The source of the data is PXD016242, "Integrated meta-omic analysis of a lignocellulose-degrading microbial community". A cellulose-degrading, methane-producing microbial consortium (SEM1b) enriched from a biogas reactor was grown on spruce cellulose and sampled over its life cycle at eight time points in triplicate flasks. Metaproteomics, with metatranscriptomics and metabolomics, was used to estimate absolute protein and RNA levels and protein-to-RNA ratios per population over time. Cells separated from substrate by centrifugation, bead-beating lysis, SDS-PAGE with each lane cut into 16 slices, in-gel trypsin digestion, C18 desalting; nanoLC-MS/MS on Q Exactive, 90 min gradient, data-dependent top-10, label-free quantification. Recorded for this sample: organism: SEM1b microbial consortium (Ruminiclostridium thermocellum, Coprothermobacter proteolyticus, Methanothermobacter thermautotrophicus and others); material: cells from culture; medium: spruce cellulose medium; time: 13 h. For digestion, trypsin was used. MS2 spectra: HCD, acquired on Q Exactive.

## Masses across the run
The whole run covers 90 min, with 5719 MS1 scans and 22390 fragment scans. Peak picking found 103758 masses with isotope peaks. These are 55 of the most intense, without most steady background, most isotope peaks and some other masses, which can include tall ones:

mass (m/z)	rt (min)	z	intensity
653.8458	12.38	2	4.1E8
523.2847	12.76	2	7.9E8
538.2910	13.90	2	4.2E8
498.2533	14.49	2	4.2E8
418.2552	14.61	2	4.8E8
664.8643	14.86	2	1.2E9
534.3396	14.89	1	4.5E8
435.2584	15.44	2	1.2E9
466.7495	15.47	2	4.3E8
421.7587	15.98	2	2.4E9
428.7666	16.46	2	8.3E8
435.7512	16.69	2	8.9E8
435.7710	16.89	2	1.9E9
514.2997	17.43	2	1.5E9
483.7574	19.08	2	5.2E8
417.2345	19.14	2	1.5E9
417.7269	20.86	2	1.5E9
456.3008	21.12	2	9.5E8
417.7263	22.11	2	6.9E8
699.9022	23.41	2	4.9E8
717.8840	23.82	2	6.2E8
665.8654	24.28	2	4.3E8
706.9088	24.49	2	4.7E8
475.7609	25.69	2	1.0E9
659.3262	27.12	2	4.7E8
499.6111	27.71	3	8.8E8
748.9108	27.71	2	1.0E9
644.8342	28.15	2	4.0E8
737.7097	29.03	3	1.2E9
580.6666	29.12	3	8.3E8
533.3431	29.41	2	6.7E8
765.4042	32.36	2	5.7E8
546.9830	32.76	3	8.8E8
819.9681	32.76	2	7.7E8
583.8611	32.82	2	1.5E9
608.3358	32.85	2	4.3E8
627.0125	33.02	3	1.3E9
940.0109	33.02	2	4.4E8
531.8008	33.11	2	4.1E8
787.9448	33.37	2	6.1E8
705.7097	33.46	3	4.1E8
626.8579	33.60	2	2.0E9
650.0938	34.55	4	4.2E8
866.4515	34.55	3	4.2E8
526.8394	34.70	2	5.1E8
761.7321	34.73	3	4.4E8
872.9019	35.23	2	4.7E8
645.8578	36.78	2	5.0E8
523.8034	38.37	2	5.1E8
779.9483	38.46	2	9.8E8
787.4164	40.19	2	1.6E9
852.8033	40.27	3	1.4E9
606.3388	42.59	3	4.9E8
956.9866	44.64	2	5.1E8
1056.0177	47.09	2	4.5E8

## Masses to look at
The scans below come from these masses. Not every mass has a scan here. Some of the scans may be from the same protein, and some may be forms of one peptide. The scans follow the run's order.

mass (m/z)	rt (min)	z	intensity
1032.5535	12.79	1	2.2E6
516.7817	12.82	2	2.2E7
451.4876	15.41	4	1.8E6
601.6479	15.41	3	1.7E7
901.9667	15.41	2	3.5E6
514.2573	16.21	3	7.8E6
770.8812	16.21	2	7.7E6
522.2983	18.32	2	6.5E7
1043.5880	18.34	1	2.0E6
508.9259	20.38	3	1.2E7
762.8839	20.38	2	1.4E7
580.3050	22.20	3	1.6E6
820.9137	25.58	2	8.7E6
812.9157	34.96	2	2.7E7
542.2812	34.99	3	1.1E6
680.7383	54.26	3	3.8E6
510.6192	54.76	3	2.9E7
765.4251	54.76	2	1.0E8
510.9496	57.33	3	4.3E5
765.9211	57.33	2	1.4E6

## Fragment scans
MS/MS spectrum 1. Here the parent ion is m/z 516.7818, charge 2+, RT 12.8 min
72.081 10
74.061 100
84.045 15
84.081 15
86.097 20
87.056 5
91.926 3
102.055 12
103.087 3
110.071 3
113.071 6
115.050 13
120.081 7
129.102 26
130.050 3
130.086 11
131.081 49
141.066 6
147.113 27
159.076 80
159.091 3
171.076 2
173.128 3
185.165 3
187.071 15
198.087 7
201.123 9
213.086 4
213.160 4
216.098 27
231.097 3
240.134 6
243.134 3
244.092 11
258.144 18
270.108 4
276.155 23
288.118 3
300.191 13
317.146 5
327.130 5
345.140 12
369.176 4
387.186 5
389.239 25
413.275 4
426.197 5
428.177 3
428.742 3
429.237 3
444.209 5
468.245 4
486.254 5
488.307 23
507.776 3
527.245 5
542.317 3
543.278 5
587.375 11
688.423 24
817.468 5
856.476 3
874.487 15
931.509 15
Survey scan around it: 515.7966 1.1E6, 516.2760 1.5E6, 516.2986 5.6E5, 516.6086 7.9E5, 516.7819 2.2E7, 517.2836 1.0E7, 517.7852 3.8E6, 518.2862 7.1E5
Top hit: TGGETVVIEK
Chance of being right: 99%
Protein: Acetate kinase (ackA, O52594, Acetivibrio thermocellus)
Peaks accounted for: [(72.081, "imm. V"), (74.061, "a1+"), (84.045, "imm. E-H2O"), (84.081, "imm. K-NH3"), (86.097, "imm. L/I"), (87.056, "internal GG-CO"), (102.055, "imm. E"), (115.050, "internal GG"), (129.102, "y1-H2O+"), (130.086, "y1-NH3+"), (131.081, "a2+"), (141.066, "b2-H2O+"), (147.113, "y1+"), (159.076, "b2+"), (173.128, "internal TV-CO"), (185.165, "internal VI-CO"), (187.071, "internal GE"), (198.087, "b3-H2O+"), (201.123, "internal TV"), (213.086, "internal ET-H2O"), (213.160, "internal VI"), (216.098, "b3+"), (231.097, "internal ET"), (243.134, "internal IE"), (244.092, "internal GGE"), (258.144, "y2-H2O+"), (270.108, "internal GET-H2O"), (276.155, "y2+"), (288.118, "internal GET"), (300.191, "internal TVV"), (317.146, "a4+"), (327.130, "b4-H2O+"), (345.140, "b4+"), (387.186, "internal GETV"), (389.239, "y3+"), (413.275, "internal TVVI"), (428.177, "b5-H2O+"), (428.742, "y8-H2O++"), (429.237, "y8-NH3++"), (488.307, "y4+"), (507.776, "p-H2O++"), (527.245, "b6-H2O+"), (587.375, "y5+"), (688.423, "y6+"), (817.468, "y7+"), (856.476, "y8-H2O+"), (874.487, "y8+"), (931.509, "y9+")]

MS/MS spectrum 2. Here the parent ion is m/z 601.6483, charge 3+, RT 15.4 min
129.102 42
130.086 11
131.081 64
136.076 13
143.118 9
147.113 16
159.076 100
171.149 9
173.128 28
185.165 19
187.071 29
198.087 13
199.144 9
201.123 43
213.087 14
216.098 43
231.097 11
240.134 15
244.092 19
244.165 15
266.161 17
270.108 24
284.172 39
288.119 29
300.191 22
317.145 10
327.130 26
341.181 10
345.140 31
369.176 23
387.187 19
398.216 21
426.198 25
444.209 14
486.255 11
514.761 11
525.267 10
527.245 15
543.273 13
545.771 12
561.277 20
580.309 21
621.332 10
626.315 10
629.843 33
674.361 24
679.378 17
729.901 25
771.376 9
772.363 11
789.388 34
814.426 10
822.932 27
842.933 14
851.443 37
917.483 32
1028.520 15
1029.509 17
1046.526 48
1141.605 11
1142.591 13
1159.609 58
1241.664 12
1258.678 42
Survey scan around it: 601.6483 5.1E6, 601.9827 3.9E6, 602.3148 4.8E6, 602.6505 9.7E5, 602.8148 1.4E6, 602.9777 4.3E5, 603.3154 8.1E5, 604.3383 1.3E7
Compared with scan 1, this peptide measures about 770.37 Da heavier. Shared peaks include scan 1's b2+, b3+, b4+ and y1+. Shifted by that mass: that scan's y2+ to 1046.526 (y8+ here), y3+ to 1159.609 (y9+ here), y4+ to 1258.678 (y10+ here).
Top hit: TGGETVVIEKDLYNHK
Chance of being right: 99%
Protein: Acetate kinase (ackA, O52594, Acetivibrio thermocellus)
Peaks accounted for: [(129.102, "y1-H2O+"), (130.086, "y1-NH3+"), (131.081, "a2+"), (136.076, "imm. Y"), (147.113, "y1+"), (159.076, "b2+"), (171.149, "internal VV-CO"), (173.128, "internal TV-CO"), (187.071, "internal GE"), (198.087, "b3-H2O+"), (199.144, "internal VV"), (201.123, "internal TV"), (213.087, "internal ET-H2O"), (216.098, "b3+"), (231.097, "internal ET"), (244.092, "internal GGE"), (266.161, "y2-H2O+"), (270.108, "internal GET-H2O"), (284.172, "y2+"), (288.119, "internal GET"), (300.191, "internal TVV"), (317.145, "a4+"), (327.130, "b4-H2O+"), (345.140, "b4+"), (387.187, "internal GETV"), (398.216, "y3+"), (486.255, "internal IEKD"), (514.761, "y8-H2O++"), (527.245, "b6-H2O+"), (561.277, "y4+"), (580.309, "y9++"), (621.332, "y10-NH3++"), (626.315, "b7-H2O+"), (629.843, "y10++"), (674.361, "y5+"), (679.378, "y11++"), (729.901, "y12++"), (771.376, "y6-H2O+"), (772.363, "y6-NH3+"), (789.388, "y6+"), (814.426, "y14-NH3++"), (822.932, "y14++"), (842.933, "y15-NH3++"), (851.443, "y15++"), (917.483, "y7+"), (1028.520, "y8-H2O+"), (1046.526, "y8+"), (1141.605, "y9-H2O+"), (1142.591, "y9-NH3+"), (1159.609, "y9+"), (1258.678, "y10+")]

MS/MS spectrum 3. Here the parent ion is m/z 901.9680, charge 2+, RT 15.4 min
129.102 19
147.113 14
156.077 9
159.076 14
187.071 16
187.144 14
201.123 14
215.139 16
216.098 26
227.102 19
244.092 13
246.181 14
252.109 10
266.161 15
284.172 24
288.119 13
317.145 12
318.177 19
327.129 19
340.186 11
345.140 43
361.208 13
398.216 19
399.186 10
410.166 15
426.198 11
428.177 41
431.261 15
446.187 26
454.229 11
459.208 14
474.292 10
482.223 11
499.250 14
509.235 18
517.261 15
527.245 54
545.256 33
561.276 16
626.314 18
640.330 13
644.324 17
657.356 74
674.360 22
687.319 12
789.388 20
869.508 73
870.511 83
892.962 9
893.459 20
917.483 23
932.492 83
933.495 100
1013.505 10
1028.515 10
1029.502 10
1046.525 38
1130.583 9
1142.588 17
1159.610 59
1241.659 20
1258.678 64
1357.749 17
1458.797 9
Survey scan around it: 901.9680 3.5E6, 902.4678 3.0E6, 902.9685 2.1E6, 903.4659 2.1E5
The same neutral mass as scan 2, at another charge and at about the same time. Recurring here: that scan's y3+, y4+, y5+, y6+, y7+, y8+, y9+ and y10+.
Top hit: TGGETVVIEKDLYNHK
Chance of being right: 99%
Protein: Acetate kinase (ackA, O52594, Acetivibrio thermocellus)
Peaks accounted for: [(129.102, "y1-H2O+"), (147.113, "y1+"), (159.076, "b2+"), (187.071, "internal GE"), (201.123, "internal TV"), (216.098, "b3+"), (244.092, "internal GGE"), (252.109, "internal NH"), (266.161, "y2-H2O+"), (284.172, "y2+"), (288.119, "internal GET"), (317.145, "a4+"), (327.129, "b4-H2O+"), (345.140, "b4+"), (398.216, "y3+"), (428.177, "b5-H2O+"), (446.187, "b5+"), (517.261, "a6+"), (527.245, "b6-H2O+"), (545.256, "b6+"), (561.276, "y4+"), (626.314, "b7-H2O+"), (644.324, "b7+"), (674.360, "y5+"), (789.388, "y6+"), (892.962, "p-H2O++"), (893.459, "p-NH3++"), (917.483, "y7+"), (1028.515, "y8-H2O+"), (1029.502, "y8-NH3+"), (1046.525, "y8+"), (1142.588, "y9-NH3+"), (1159.610, "y9+"), (1241.659, "y10-NH3+"), (1258.678, "y10+"), (1357.749, "y11+"), (1458.797, "y12+")]

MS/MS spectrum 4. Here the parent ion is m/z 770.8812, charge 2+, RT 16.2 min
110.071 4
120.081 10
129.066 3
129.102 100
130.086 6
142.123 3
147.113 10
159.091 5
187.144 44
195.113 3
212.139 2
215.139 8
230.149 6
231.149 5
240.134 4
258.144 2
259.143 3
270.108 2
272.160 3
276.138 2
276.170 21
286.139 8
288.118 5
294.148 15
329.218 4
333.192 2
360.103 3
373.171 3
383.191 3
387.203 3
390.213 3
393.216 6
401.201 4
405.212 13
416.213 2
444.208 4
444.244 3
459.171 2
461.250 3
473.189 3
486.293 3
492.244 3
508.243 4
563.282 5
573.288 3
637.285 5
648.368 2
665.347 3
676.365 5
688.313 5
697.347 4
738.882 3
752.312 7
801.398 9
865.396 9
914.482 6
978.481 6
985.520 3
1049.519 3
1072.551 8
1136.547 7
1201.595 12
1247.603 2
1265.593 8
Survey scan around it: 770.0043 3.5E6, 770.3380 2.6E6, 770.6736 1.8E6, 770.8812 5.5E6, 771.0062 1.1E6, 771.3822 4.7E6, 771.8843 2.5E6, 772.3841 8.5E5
Top hit: FKESAIIDEDVM(ox)K
Chance of being right: 99%
Protein: Acetate kinase (ackA, O52594, Acetivibrio thermocellus)
Peaks accounted for: [(120.081, "imm. F"), (129.102, "y1-H2O+"), (130.086, "y1-NH3+"), (147.113, "y1+"), (230.149, "y2-CH4SO+"), (259.143, "b2-NH3+"), (270.108, "internal ESA-H2O"), (272.160, "internal SAI"), (276.138, "y2-H2O+"), (276.170, "b2+"), (288.118, "internal ESA"), (294.148, "y2+"), (329.218, "y3-CH4SO+"), (360.103, "internal DED"), (387.203, "b3-H2O+"), (393.216, "y3+"), (401.201, "internal ESAI"), (405.212, "b3+"), (416.213, "internal KESA"), (444.244, "y4-CH4SO+"), (459.171, "internal DEDV"), (473.189, "internal IDED"), (492.244, "b4+"), (508.243, "y4+"), (563.282, "b5+"), (573.288, "y5-CH4SO+"), (637.285, "y5+"), (648.368, "a6+"), (665.347, "y12-CH4SO++"), (676.365, "b6+"), (688.313, "y6-CH4SO+"), (697.347, "y12++"), (738.882, "p-CH4SO++"), (752.312, "y6+"), (801.398, "y7-CH4SO+"), (865.396, "y7+"), (914.482, "y8-CH4SO+"), (978.481, "y8+"), (985.520, "y9-CH4SO+"), (1049.519, "y9+"), (1072.551, "y10-CH4SO+"), (1136.547, "y10+"), (1201.595, "y11-CH4SO+"), (1247.603, "b11+"), (1265.593, "y11+")]

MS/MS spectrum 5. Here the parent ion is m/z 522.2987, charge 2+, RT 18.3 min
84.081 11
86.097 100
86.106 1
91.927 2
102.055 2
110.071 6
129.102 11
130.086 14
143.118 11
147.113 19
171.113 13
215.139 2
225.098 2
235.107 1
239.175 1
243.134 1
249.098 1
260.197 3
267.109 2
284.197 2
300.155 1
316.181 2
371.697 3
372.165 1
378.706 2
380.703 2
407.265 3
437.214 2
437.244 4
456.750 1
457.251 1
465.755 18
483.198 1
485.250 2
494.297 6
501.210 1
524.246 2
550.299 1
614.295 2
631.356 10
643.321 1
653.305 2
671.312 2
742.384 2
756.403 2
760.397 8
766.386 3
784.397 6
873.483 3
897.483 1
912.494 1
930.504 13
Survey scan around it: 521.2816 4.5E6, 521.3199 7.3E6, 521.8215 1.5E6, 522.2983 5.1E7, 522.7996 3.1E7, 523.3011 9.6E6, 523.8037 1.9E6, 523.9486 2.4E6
Top hit: IGLEHSFLK
Chance of being right: 99%
Protein: Acetate kinase (ackA, O52594, Acetivibrio thermocellus)
Peaks accounted for: [(84.081, "imm. K-NH3"), (86.097, "imm. L/I"), (102.055, "imm. E"), (110.071, "imm. H"), (129.102, "y1-H2O+"), (130.086, "y1-NH3+"), (143.118, "a2+"), (147.113, "y1+"), (171.113, "b2+"), (215.139, "internal LE-CO"), (225.098, "internal HS"), (235.107, "internal SF"), (243.134, "internal LE"), (249.098, "internal EH-H2O"), (260.197, "y2+"), (267.109, "internal EH"), (284.197, "b3+"), (300.155, "internal GLE"), (316.181, "y5++"), (371.697, "y6-H2O++"), (372.165, "internal HSF"), (380.703, "y6++"), (407.265, "y3+"), (437.214, "internal GLEH"), (437.244, "y7++"), (456.750, "y8-H2O++"), (457.251, "y8-H2O++ isotope"), (465.755, "y8++"), (485.250, "internal HSFL"), (494.297, "y4+"), (501.210, "internal EHSF"), (550.299, "b5+"), (631.356, "y5+"), (742.384, "y6-H2O+"), (756.403, "a7+"), (760.397, "y6+"), (766.386, "b7-H2O+"), (784.397, "b7+"), (873.483, "y7+"), (897.483, "b8+"), (912.494, "y8-H2O+"), (930.504, "y8+")]

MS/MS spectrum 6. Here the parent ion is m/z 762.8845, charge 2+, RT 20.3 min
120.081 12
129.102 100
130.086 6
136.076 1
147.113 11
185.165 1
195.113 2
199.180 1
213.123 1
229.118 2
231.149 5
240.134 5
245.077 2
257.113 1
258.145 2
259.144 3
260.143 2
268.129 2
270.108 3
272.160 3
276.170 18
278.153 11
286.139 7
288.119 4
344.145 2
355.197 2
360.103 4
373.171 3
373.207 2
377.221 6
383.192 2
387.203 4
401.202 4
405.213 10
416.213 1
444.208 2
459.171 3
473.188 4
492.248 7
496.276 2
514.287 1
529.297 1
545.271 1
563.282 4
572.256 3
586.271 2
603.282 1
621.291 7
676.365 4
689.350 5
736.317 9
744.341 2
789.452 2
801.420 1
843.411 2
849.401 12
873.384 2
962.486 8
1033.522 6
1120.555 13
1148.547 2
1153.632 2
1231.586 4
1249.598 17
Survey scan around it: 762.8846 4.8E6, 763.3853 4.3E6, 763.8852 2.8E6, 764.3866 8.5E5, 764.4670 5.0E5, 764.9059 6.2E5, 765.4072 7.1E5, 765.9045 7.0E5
Compared with scan 4, this peptide measures about 15.99 Da lighter. Shared peaks include scan 4's b2+, b3+, b4+, b5+, b6+ and y1+. Moved by the same mass: that scan's y2+ to 278.153, y3+ to 377.221, y5+ to 621.291, y6+ to 736.317, y7+ to 849.401.
Top hit: FKESAIIDEDVMK
Chance of being right: 99%
Protein: Acetate kinase (ackA, O52594, Acetivibrio thermocellus)
Peaks accounted for: [(120.081, "imm. F"), (129.102, "y1-H2O+"), (130.086, "y1-NH3+"), (147.113, "y1+"), (229.118, "internal ID"), (240.134, "internal KE-H2O"), (245.077, "internal DE"), (258.145, "internal KE"), (259.144, "b2-NH3+"), (260.143, "y2-H2O+"), (270.108, "internal ESA-H2O"), (272.160, "internal SAI"), (276.170, "b2+"), (278.153, "y2+"), (288.119, "internal ESA"), (344.145, "internal EDV"), (360.103, "internal DED"), (377.221, "y3+"), (387.203, "b3-H2O+"), (401.202, "internal ESAI"), (405.213, "b3+"), (416.213, "internal KESA"), (459.171, "internal DEDV"), (473.188, "internal IDED"), (492.248, "b4+"), (545.271, "b5-H2O+"), (563.282, "b5+"), (603.282, "y5-H2O+"), (621.291, "y5+"), (676.365, "b6+"), (689.350, "y12++"), (736.317, "y6+"), (789.452, "b7+"), (849.401, "y7+"), (962.486, "y8+"), (1033.522, "b9+"), (1120.555, "y10+"), (1148.547, "b10+"), (1231.586, "y11-H2O+"), (1249.598, "y11+")]

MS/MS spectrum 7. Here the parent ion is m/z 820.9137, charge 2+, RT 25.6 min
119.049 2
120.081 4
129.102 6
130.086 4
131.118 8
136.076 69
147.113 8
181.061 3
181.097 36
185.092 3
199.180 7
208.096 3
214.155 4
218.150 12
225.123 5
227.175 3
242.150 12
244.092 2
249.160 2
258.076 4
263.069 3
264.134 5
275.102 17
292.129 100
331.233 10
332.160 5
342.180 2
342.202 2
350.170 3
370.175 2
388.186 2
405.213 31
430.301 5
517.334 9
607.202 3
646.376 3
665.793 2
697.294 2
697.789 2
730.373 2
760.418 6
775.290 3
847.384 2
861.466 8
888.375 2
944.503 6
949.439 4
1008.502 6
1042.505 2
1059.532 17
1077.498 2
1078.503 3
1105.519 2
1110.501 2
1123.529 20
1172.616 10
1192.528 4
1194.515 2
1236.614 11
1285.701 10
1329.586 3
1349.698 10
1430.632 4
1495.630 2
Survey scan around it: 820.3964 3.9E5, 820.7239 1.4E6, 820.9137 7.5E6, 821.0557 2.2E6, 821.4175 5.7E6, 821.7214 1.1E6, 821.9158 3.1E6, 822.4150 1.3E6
Top hit: YQLIDM(ox)TNESVLAK
Chance of being right: 99%
Protein: Acetate kinase (ackA, O52594, Acetivibrio thermocellus)
Peaks accounted for: [(129.102, "y1-H2O+"), (130.086, "y1-NH3+"), (136.076, "imm. Y"), (147.113, "y1+"), (199.180, "internal LI-CO"), (214.155, "internal QL-CO"), (218.150, "y2+"), (227.175, "internal LI"), (242.150, "internal QL"), (244.092, "internal NE"), (263.069, "internal DM(ox)"), (264.134, "a2+"), (275.102, "b2-NH3+"), (292.129, "b2+"), (331.233, "y3+"), (342.202, "internal LID"), (388.186, "b3-NH3+"), (405.213, "b3+"), (430.301, "y4+"), (517.334, "y5+"), (646.376, "y6+"), (730.373, "y13-H2O++"), (760.418, "y7+"), (861.466, "y8+"), (944.503, "y9-CH4SO+"), (1008.502, "y9+"), (1059.532, "y10-CH4SO+"), (1105.519, "y10-H2O+"), (1123.529, "y10+"), (1172.616, "y11-CH4SO+"), (1236.614, "y11+"), (1285.701, "y12-CH4SO+"), (1349.698, "y12+")]

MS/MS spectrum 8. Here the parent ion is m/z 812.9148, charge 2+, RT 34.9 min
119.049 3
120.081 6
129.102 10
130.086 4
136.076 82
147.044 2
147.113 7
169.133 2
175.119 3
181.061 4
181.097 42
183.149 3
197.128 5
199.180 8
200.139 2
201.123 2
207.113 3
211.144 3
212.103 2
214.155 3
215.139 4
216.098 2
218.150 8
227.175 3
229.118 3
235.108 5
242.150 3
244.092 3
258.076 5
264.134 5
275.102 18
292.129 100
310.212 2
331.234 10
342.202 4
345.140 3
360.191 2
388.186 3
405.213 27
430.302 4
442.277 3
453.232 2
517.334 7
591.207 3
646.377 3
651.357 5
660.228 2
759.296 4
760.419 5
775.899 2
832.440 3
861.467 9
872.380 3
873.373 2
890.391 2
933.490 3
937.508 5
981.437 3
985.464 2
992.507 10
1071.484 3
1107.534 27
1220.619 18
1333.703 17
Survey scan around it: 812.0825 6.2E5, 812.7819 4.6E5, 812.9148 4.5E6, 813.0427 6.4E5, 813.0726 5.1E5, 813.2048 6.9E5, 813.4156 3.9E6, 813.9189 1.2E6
Against scan 7, this peptide measures about 16.00 Da lighter. The peaks in common include scan 7's y1+, y2+, y3+, y4+, y5+, y6+, y7+ and y8+. Moved by the same mass: scan 7's y9+ to 992.507, y10+ to 1107.534, y11+ to 1220.619, y12+ to 1333.703.
Top hit: YQLIDMTNESVLAK
Chance of being right: 99%
Protein: Acetate kinase (ackA, O52594, Acetivibrio thermocellus)
Peaks accounted for: [(129.102, "y1-H2O+"), (130.086, "y1-NH3+"), (136.076, "imm. Y"), (147.113, "y1+"), (199.180, "internal LI-CO"), (200.139, "y2-H2O+"), (201.123, "y2-NH3+"), (214.155, "internal QL-CO"), (216.098, "internal TN"), (218.150, "y2+"), (227.175, "internal LI"), (229.118, "internal ID"), (242.150, "internal QL"), (244.092, "internal NE"), (264.134, "a2+"), (275.102, "b2-NH3+"), (292.129, "b2+"), (331.234, "y3+"), (342.202, "internal LID"), (345.140, "internal TNE"), (388.186, "b3-NH3+"), (405.213, "b3+"), (430.302, "y4+"), (517.334, "y5+"), (646.377, "y6+"), (760.419, "y7+"), (861.467, "y8+"), (992.507, "y9+"), (1107.534, "y10+"), (1220.619, "y11+"), (1333.703, "y12+")]

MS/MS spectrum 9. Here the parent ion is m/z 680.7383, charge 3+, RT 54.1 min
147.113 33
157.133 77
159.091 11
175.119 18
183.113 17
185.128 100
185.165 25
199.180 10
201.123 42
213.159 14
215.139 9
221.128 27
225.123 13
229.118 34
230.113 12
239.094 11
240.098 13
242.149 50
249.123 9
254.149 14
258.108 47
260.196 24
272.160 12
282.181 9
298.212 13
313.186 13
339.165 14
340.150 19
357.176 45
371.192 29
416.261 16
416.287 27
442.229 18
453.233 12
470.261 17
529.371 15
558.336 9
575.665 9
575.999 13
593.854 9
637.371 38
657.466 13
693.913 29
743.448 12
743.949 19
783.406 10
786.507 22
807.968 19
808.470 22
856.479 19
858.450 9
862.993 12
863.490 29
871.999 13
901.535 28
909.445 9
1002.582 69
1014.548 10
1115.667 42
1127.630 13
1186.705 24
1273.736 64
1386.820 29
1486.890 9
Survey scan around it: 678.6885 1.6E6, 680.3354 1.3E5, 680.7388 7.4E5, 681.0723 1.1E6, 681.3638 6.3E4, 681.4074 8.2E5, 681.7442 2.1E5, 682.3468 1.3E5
Top hit: LAIQEVISALTDEKIGVIK
Chance of being right: 99%
Protein: Acetate kinase (ackA, O52594, Acetivibrio thermocellus)
Peaks accounted for: [(147.113, "y1+"), (157.133, "a2+"), (183.113, "internal IS-H2O"), (185.128, "b2+"), (185.165, "internal VI-CO"), (201.123, "internal IS"), (213.159, "internal VI"), (215.139, "internal LT"), (229.118, "internal EV"), (230.113, "internal QE-CO"), (240.098, "internal QE-H2O"), (242.149, "internal IQ"), (254.149, "internal ISA-H2O"), (258.108, "internal QE"), (260.196, "y2+"), (272.160, "internal ISA"), (298.212, "b3+"), (313.186, "internal AIQ"), (339.165, "internal QEV-H2O"), (357.176, "internal QEV"), (371.192, "internal IQE"), (416.287, "y4+"), (442.229, "internal AIQE"), (470.261, "internal IQEV"), (529.371, "y5+"), (558.336, "y10++"), (593.854, "y11++"), (637.371, "y12++"), (657.466, "y6+"), (693.913, "y13++"), (743.448, "y14++"), (743.949, "y14++ isotope"), (786.507, "y7+"), (807.968, "y15++"), (808.470, "y15++ isotope"), (862.993, "y16-H2O++"), (863.490, "y16-NH3++"), (871.999, "y16++"), (901.535, "y8+"), (1002.582, "y9+"), (1115.667, "y10+"), (1186.705, "y11+"), (1273.736, "y12+"), (1386.820, "y13+")]

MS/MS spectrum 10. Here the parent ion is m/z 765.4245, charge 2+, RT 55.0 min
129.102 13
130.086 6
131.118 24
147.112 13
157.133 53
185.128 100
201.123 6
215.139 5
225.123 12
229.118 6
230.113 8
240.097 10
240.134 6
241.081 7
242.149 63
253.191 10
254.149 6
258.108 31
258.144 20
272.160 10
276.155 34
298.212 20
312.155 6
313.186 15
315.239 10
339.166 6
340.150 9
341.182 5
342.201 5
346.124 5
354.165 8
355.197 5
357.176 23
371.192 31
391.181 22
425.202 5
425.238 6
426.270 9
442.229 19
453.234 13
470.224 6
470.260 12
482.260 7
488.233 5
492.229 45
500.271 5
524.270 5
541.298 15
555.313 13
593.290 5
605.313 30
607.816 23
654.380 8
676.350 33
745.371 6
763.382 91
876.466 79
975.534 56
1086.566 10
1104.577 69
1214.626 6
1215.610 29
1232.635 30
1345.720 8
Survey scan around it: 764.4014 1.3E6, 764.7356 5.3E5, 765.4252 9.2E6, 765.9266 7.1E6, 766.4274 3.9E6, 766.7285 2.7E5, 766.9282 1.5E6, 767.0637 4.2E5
Against scan 9, this peptide measures about 510.36 Da lighter. The peaks in common include scan 9's b2+, b3+ and y1+. Moved by the same mass: scan 9's y7+ to 276.155 (y2+ here), y8+ to 391.181 (y3+ here), y9+ to 492.229 (y4+ here), y10+ to 605.313 (y5+ here), y11+ to 676.350 (y6+ here).
Top hit: LAIQEVISALTDEK
Chance of being right: 99%
Protein: Acetate kinase (ackA, O52594, Acetivibrio thermocellus)
Peaks accounted for: [(129.102, "y1-H2O+"), (130.086, "y1-NH3+"), (147.112, "y1+"), (157.133, "a2+"), (185.128, "b2+"), (201.123, "internal IS"), (215.139, "internal LT"), (229.118, "internal EV"), (230.113, "internal QE-CO"), (240.097, "internal QE-H2O"), (242.149, "internal IQ"), (254.149, "internal ISA-H2O"), (258.108, "internal QE"), (258.144, "y2-H2O+"), (272.160, "internal ISA"), (276.155, "y2+"), (298.212, "b3+"), (313.186, "internal AIQ"), (339.166, "internal QEV-H2O"), (342.201, "internal EVI"), (346.124, "internal TDE"), (357.176, "internal QEV"), (371.192, "internal IQE"), (391.181, "y3+"), (426.270, "b4+"), (442.229, "internal AIQE"), (470.260, "internal IQEV"), (492.229, "y4+"), (555.313, "b5+"), (605.313, "y5+"), (607.816, "y11-H2O++"), (654.380, "b6+"), (676.350, "y6+"), (745.371, "y7-H2O+"), (763.382, "y7+"), (876.466, "y8+"), (975.534, "y9+"), (1086.566, "y10-H2O+"), (1104.577, "y10+"), (1214.626, "y11-H2O+"), (1215.610, "y11-NH3+"), (1232.635, "y11+"), (1345.720, "y12+")]

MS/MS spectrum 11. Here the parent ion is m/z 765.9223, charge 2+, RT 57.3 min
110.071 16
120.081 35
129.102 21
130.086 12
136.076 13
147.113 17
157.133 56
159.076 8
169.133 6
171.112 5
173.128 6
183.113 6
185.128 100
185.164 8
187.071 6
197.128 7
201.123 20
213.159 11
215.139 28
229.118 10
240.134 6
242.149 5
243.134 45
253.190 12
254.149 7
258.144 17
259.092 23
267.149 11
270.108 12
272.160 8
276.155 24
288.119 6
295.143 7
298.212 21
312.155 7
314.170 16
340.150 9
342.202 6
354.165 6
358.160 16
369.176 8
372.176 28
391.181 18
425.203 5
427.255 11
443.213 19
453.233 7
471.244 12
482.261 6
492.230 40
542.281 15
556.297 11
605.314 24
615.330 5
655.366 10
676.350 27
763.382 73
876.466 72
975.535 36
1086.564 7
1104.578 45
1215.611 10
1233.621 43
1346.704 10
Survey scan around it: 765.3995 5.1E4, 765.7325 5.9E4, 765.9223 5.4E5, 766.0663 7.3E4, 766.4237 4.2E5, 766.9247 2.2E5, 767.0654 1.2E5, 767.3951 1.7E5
Compared with scan 10, this peptide measures about 1.00 Da heavier. Shared peaks include that scan's y3+, y4+, y5+, y6+, y7+, y8+, y9+ and y10+. Moved by the same mass: that scan's b4+ to 427.255, b5+ to 556.297, b6+ to 655.366, y11+ to 1233.621, y12+ to 1346.704.
Top hit: LAIQ(deam)EVISALTDEK
Chance of being right: 99%
Protein: Acetate kinase (ackA, O52594, Acetivibrio thermocellus)
Peaks accounted for: [(129.102, "y1-H2O+"), (130.086, "y1-NH3+"), (147.113, "y1+"), (157.133, "a2+"), (159.076, "internal SA"), (173.128, "internal IS-CO"), (183.113, "internal IS-H2O"), (185.128, "b2+"), (185.164, "internal VI-CO"), (197.128, "internal LT-H2O"), (201.123, "internal IS"), (213.159, "internal VI"), (215.139, "internal LT"), (229.118, "internal EV"), (243.134, "internal IQ(deam)"), (254.149, "internal ISA-H2O"), (258.144, "y2-H2O+"), (259.092, "internal Q(deam)E"), (272.160, "internal ISA"), (276.155, "y2+"), (298.212, "b3+"), (314.170, "internal AIQ(deam)"), (340.150, "internal Q(deam)EV-H2O"), (342.202, "internal EVI"), (354.165, "internal IQ(deam)E-H2O"), (358.160, "internal Q(deam)EV"), (372.176, "internal IQ(deam)E"), (391.181, "y3+"), (427.255, "b4+"), (443.213, "internal AIQ(deam)E"), (471.244, "internal IQ(deam)EV"), (492.230, "y4+"), (556.297, "b5+"), (605.314, "y5+"), (655.366, "b6+"), (676.350, "y6+"), (763.382, "y7+"), (876.466, "y8+"), (975.535, "y9+"), (1086.564, "y10-H2O+"), (1104.578, "y10+"), (1215.611, "y11-H2O+"), (1233.621, "y11+"), (1346.704, "y12+")]

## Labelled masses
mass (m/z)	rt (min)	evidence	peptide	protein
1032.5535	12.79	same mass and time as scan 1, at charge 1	TGGETVVIEK	ackA
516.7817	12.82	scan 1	TGGETVVIEK	ackA
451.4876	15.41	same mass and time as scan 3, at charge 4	TGGETVVIEKDLYNHK	ackA
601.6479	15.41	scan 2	TGGETVVIEKDLYNHK	ackA
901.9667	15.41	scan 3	TGGETVVIEKDLYNHK	ackA
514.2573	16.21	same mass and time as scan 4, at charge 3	FKESAIIDEDVM(ox)K	ackA
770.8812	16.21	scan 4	FKESAIIDEDVM(ox)K	ackA
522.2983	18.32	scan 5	IGLEHSFLK	ackA
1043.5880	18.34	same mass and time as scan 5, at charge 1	IGLEHSFLK	ackA
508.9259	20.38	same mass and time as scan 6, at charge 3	FKESAIIDEDVMK	ackA
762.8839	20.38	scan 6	FKESAIIDEDVMK	ackA
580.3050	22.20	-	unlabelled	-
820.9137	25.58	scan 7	YQLIDM(ox)TNESVLAK	ackA
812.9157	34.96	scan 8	YQLIDMTNESVLAK	ackA
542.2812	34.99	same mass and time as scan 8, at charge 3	YQLIDMTNESVLAK	ackA
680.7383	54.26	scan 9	LAIQEVISALTDEKIGVIK	ackA
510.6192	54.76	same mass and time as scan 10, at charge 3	LAIQEVISALTDEK	ackA
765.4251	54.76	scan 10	LAIQEVISALTDEK	ackA
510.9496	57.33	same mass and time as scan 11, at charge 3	LAIQ(deam)EVISALTDEK	ackA
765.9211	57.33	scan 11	LAIQ(deam)EVISALTDEK	ackA

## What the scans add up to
- Scans 1, 2, 3, 4, 5, 6, 7, 8, 9, 10 and 11: 7 peptides of Acetate kinase (ackA, O52594, Acetivibrio thermocellus). These scans cover residues 15-28, 34-42, 46-80 and 99-111 of its 399 residues.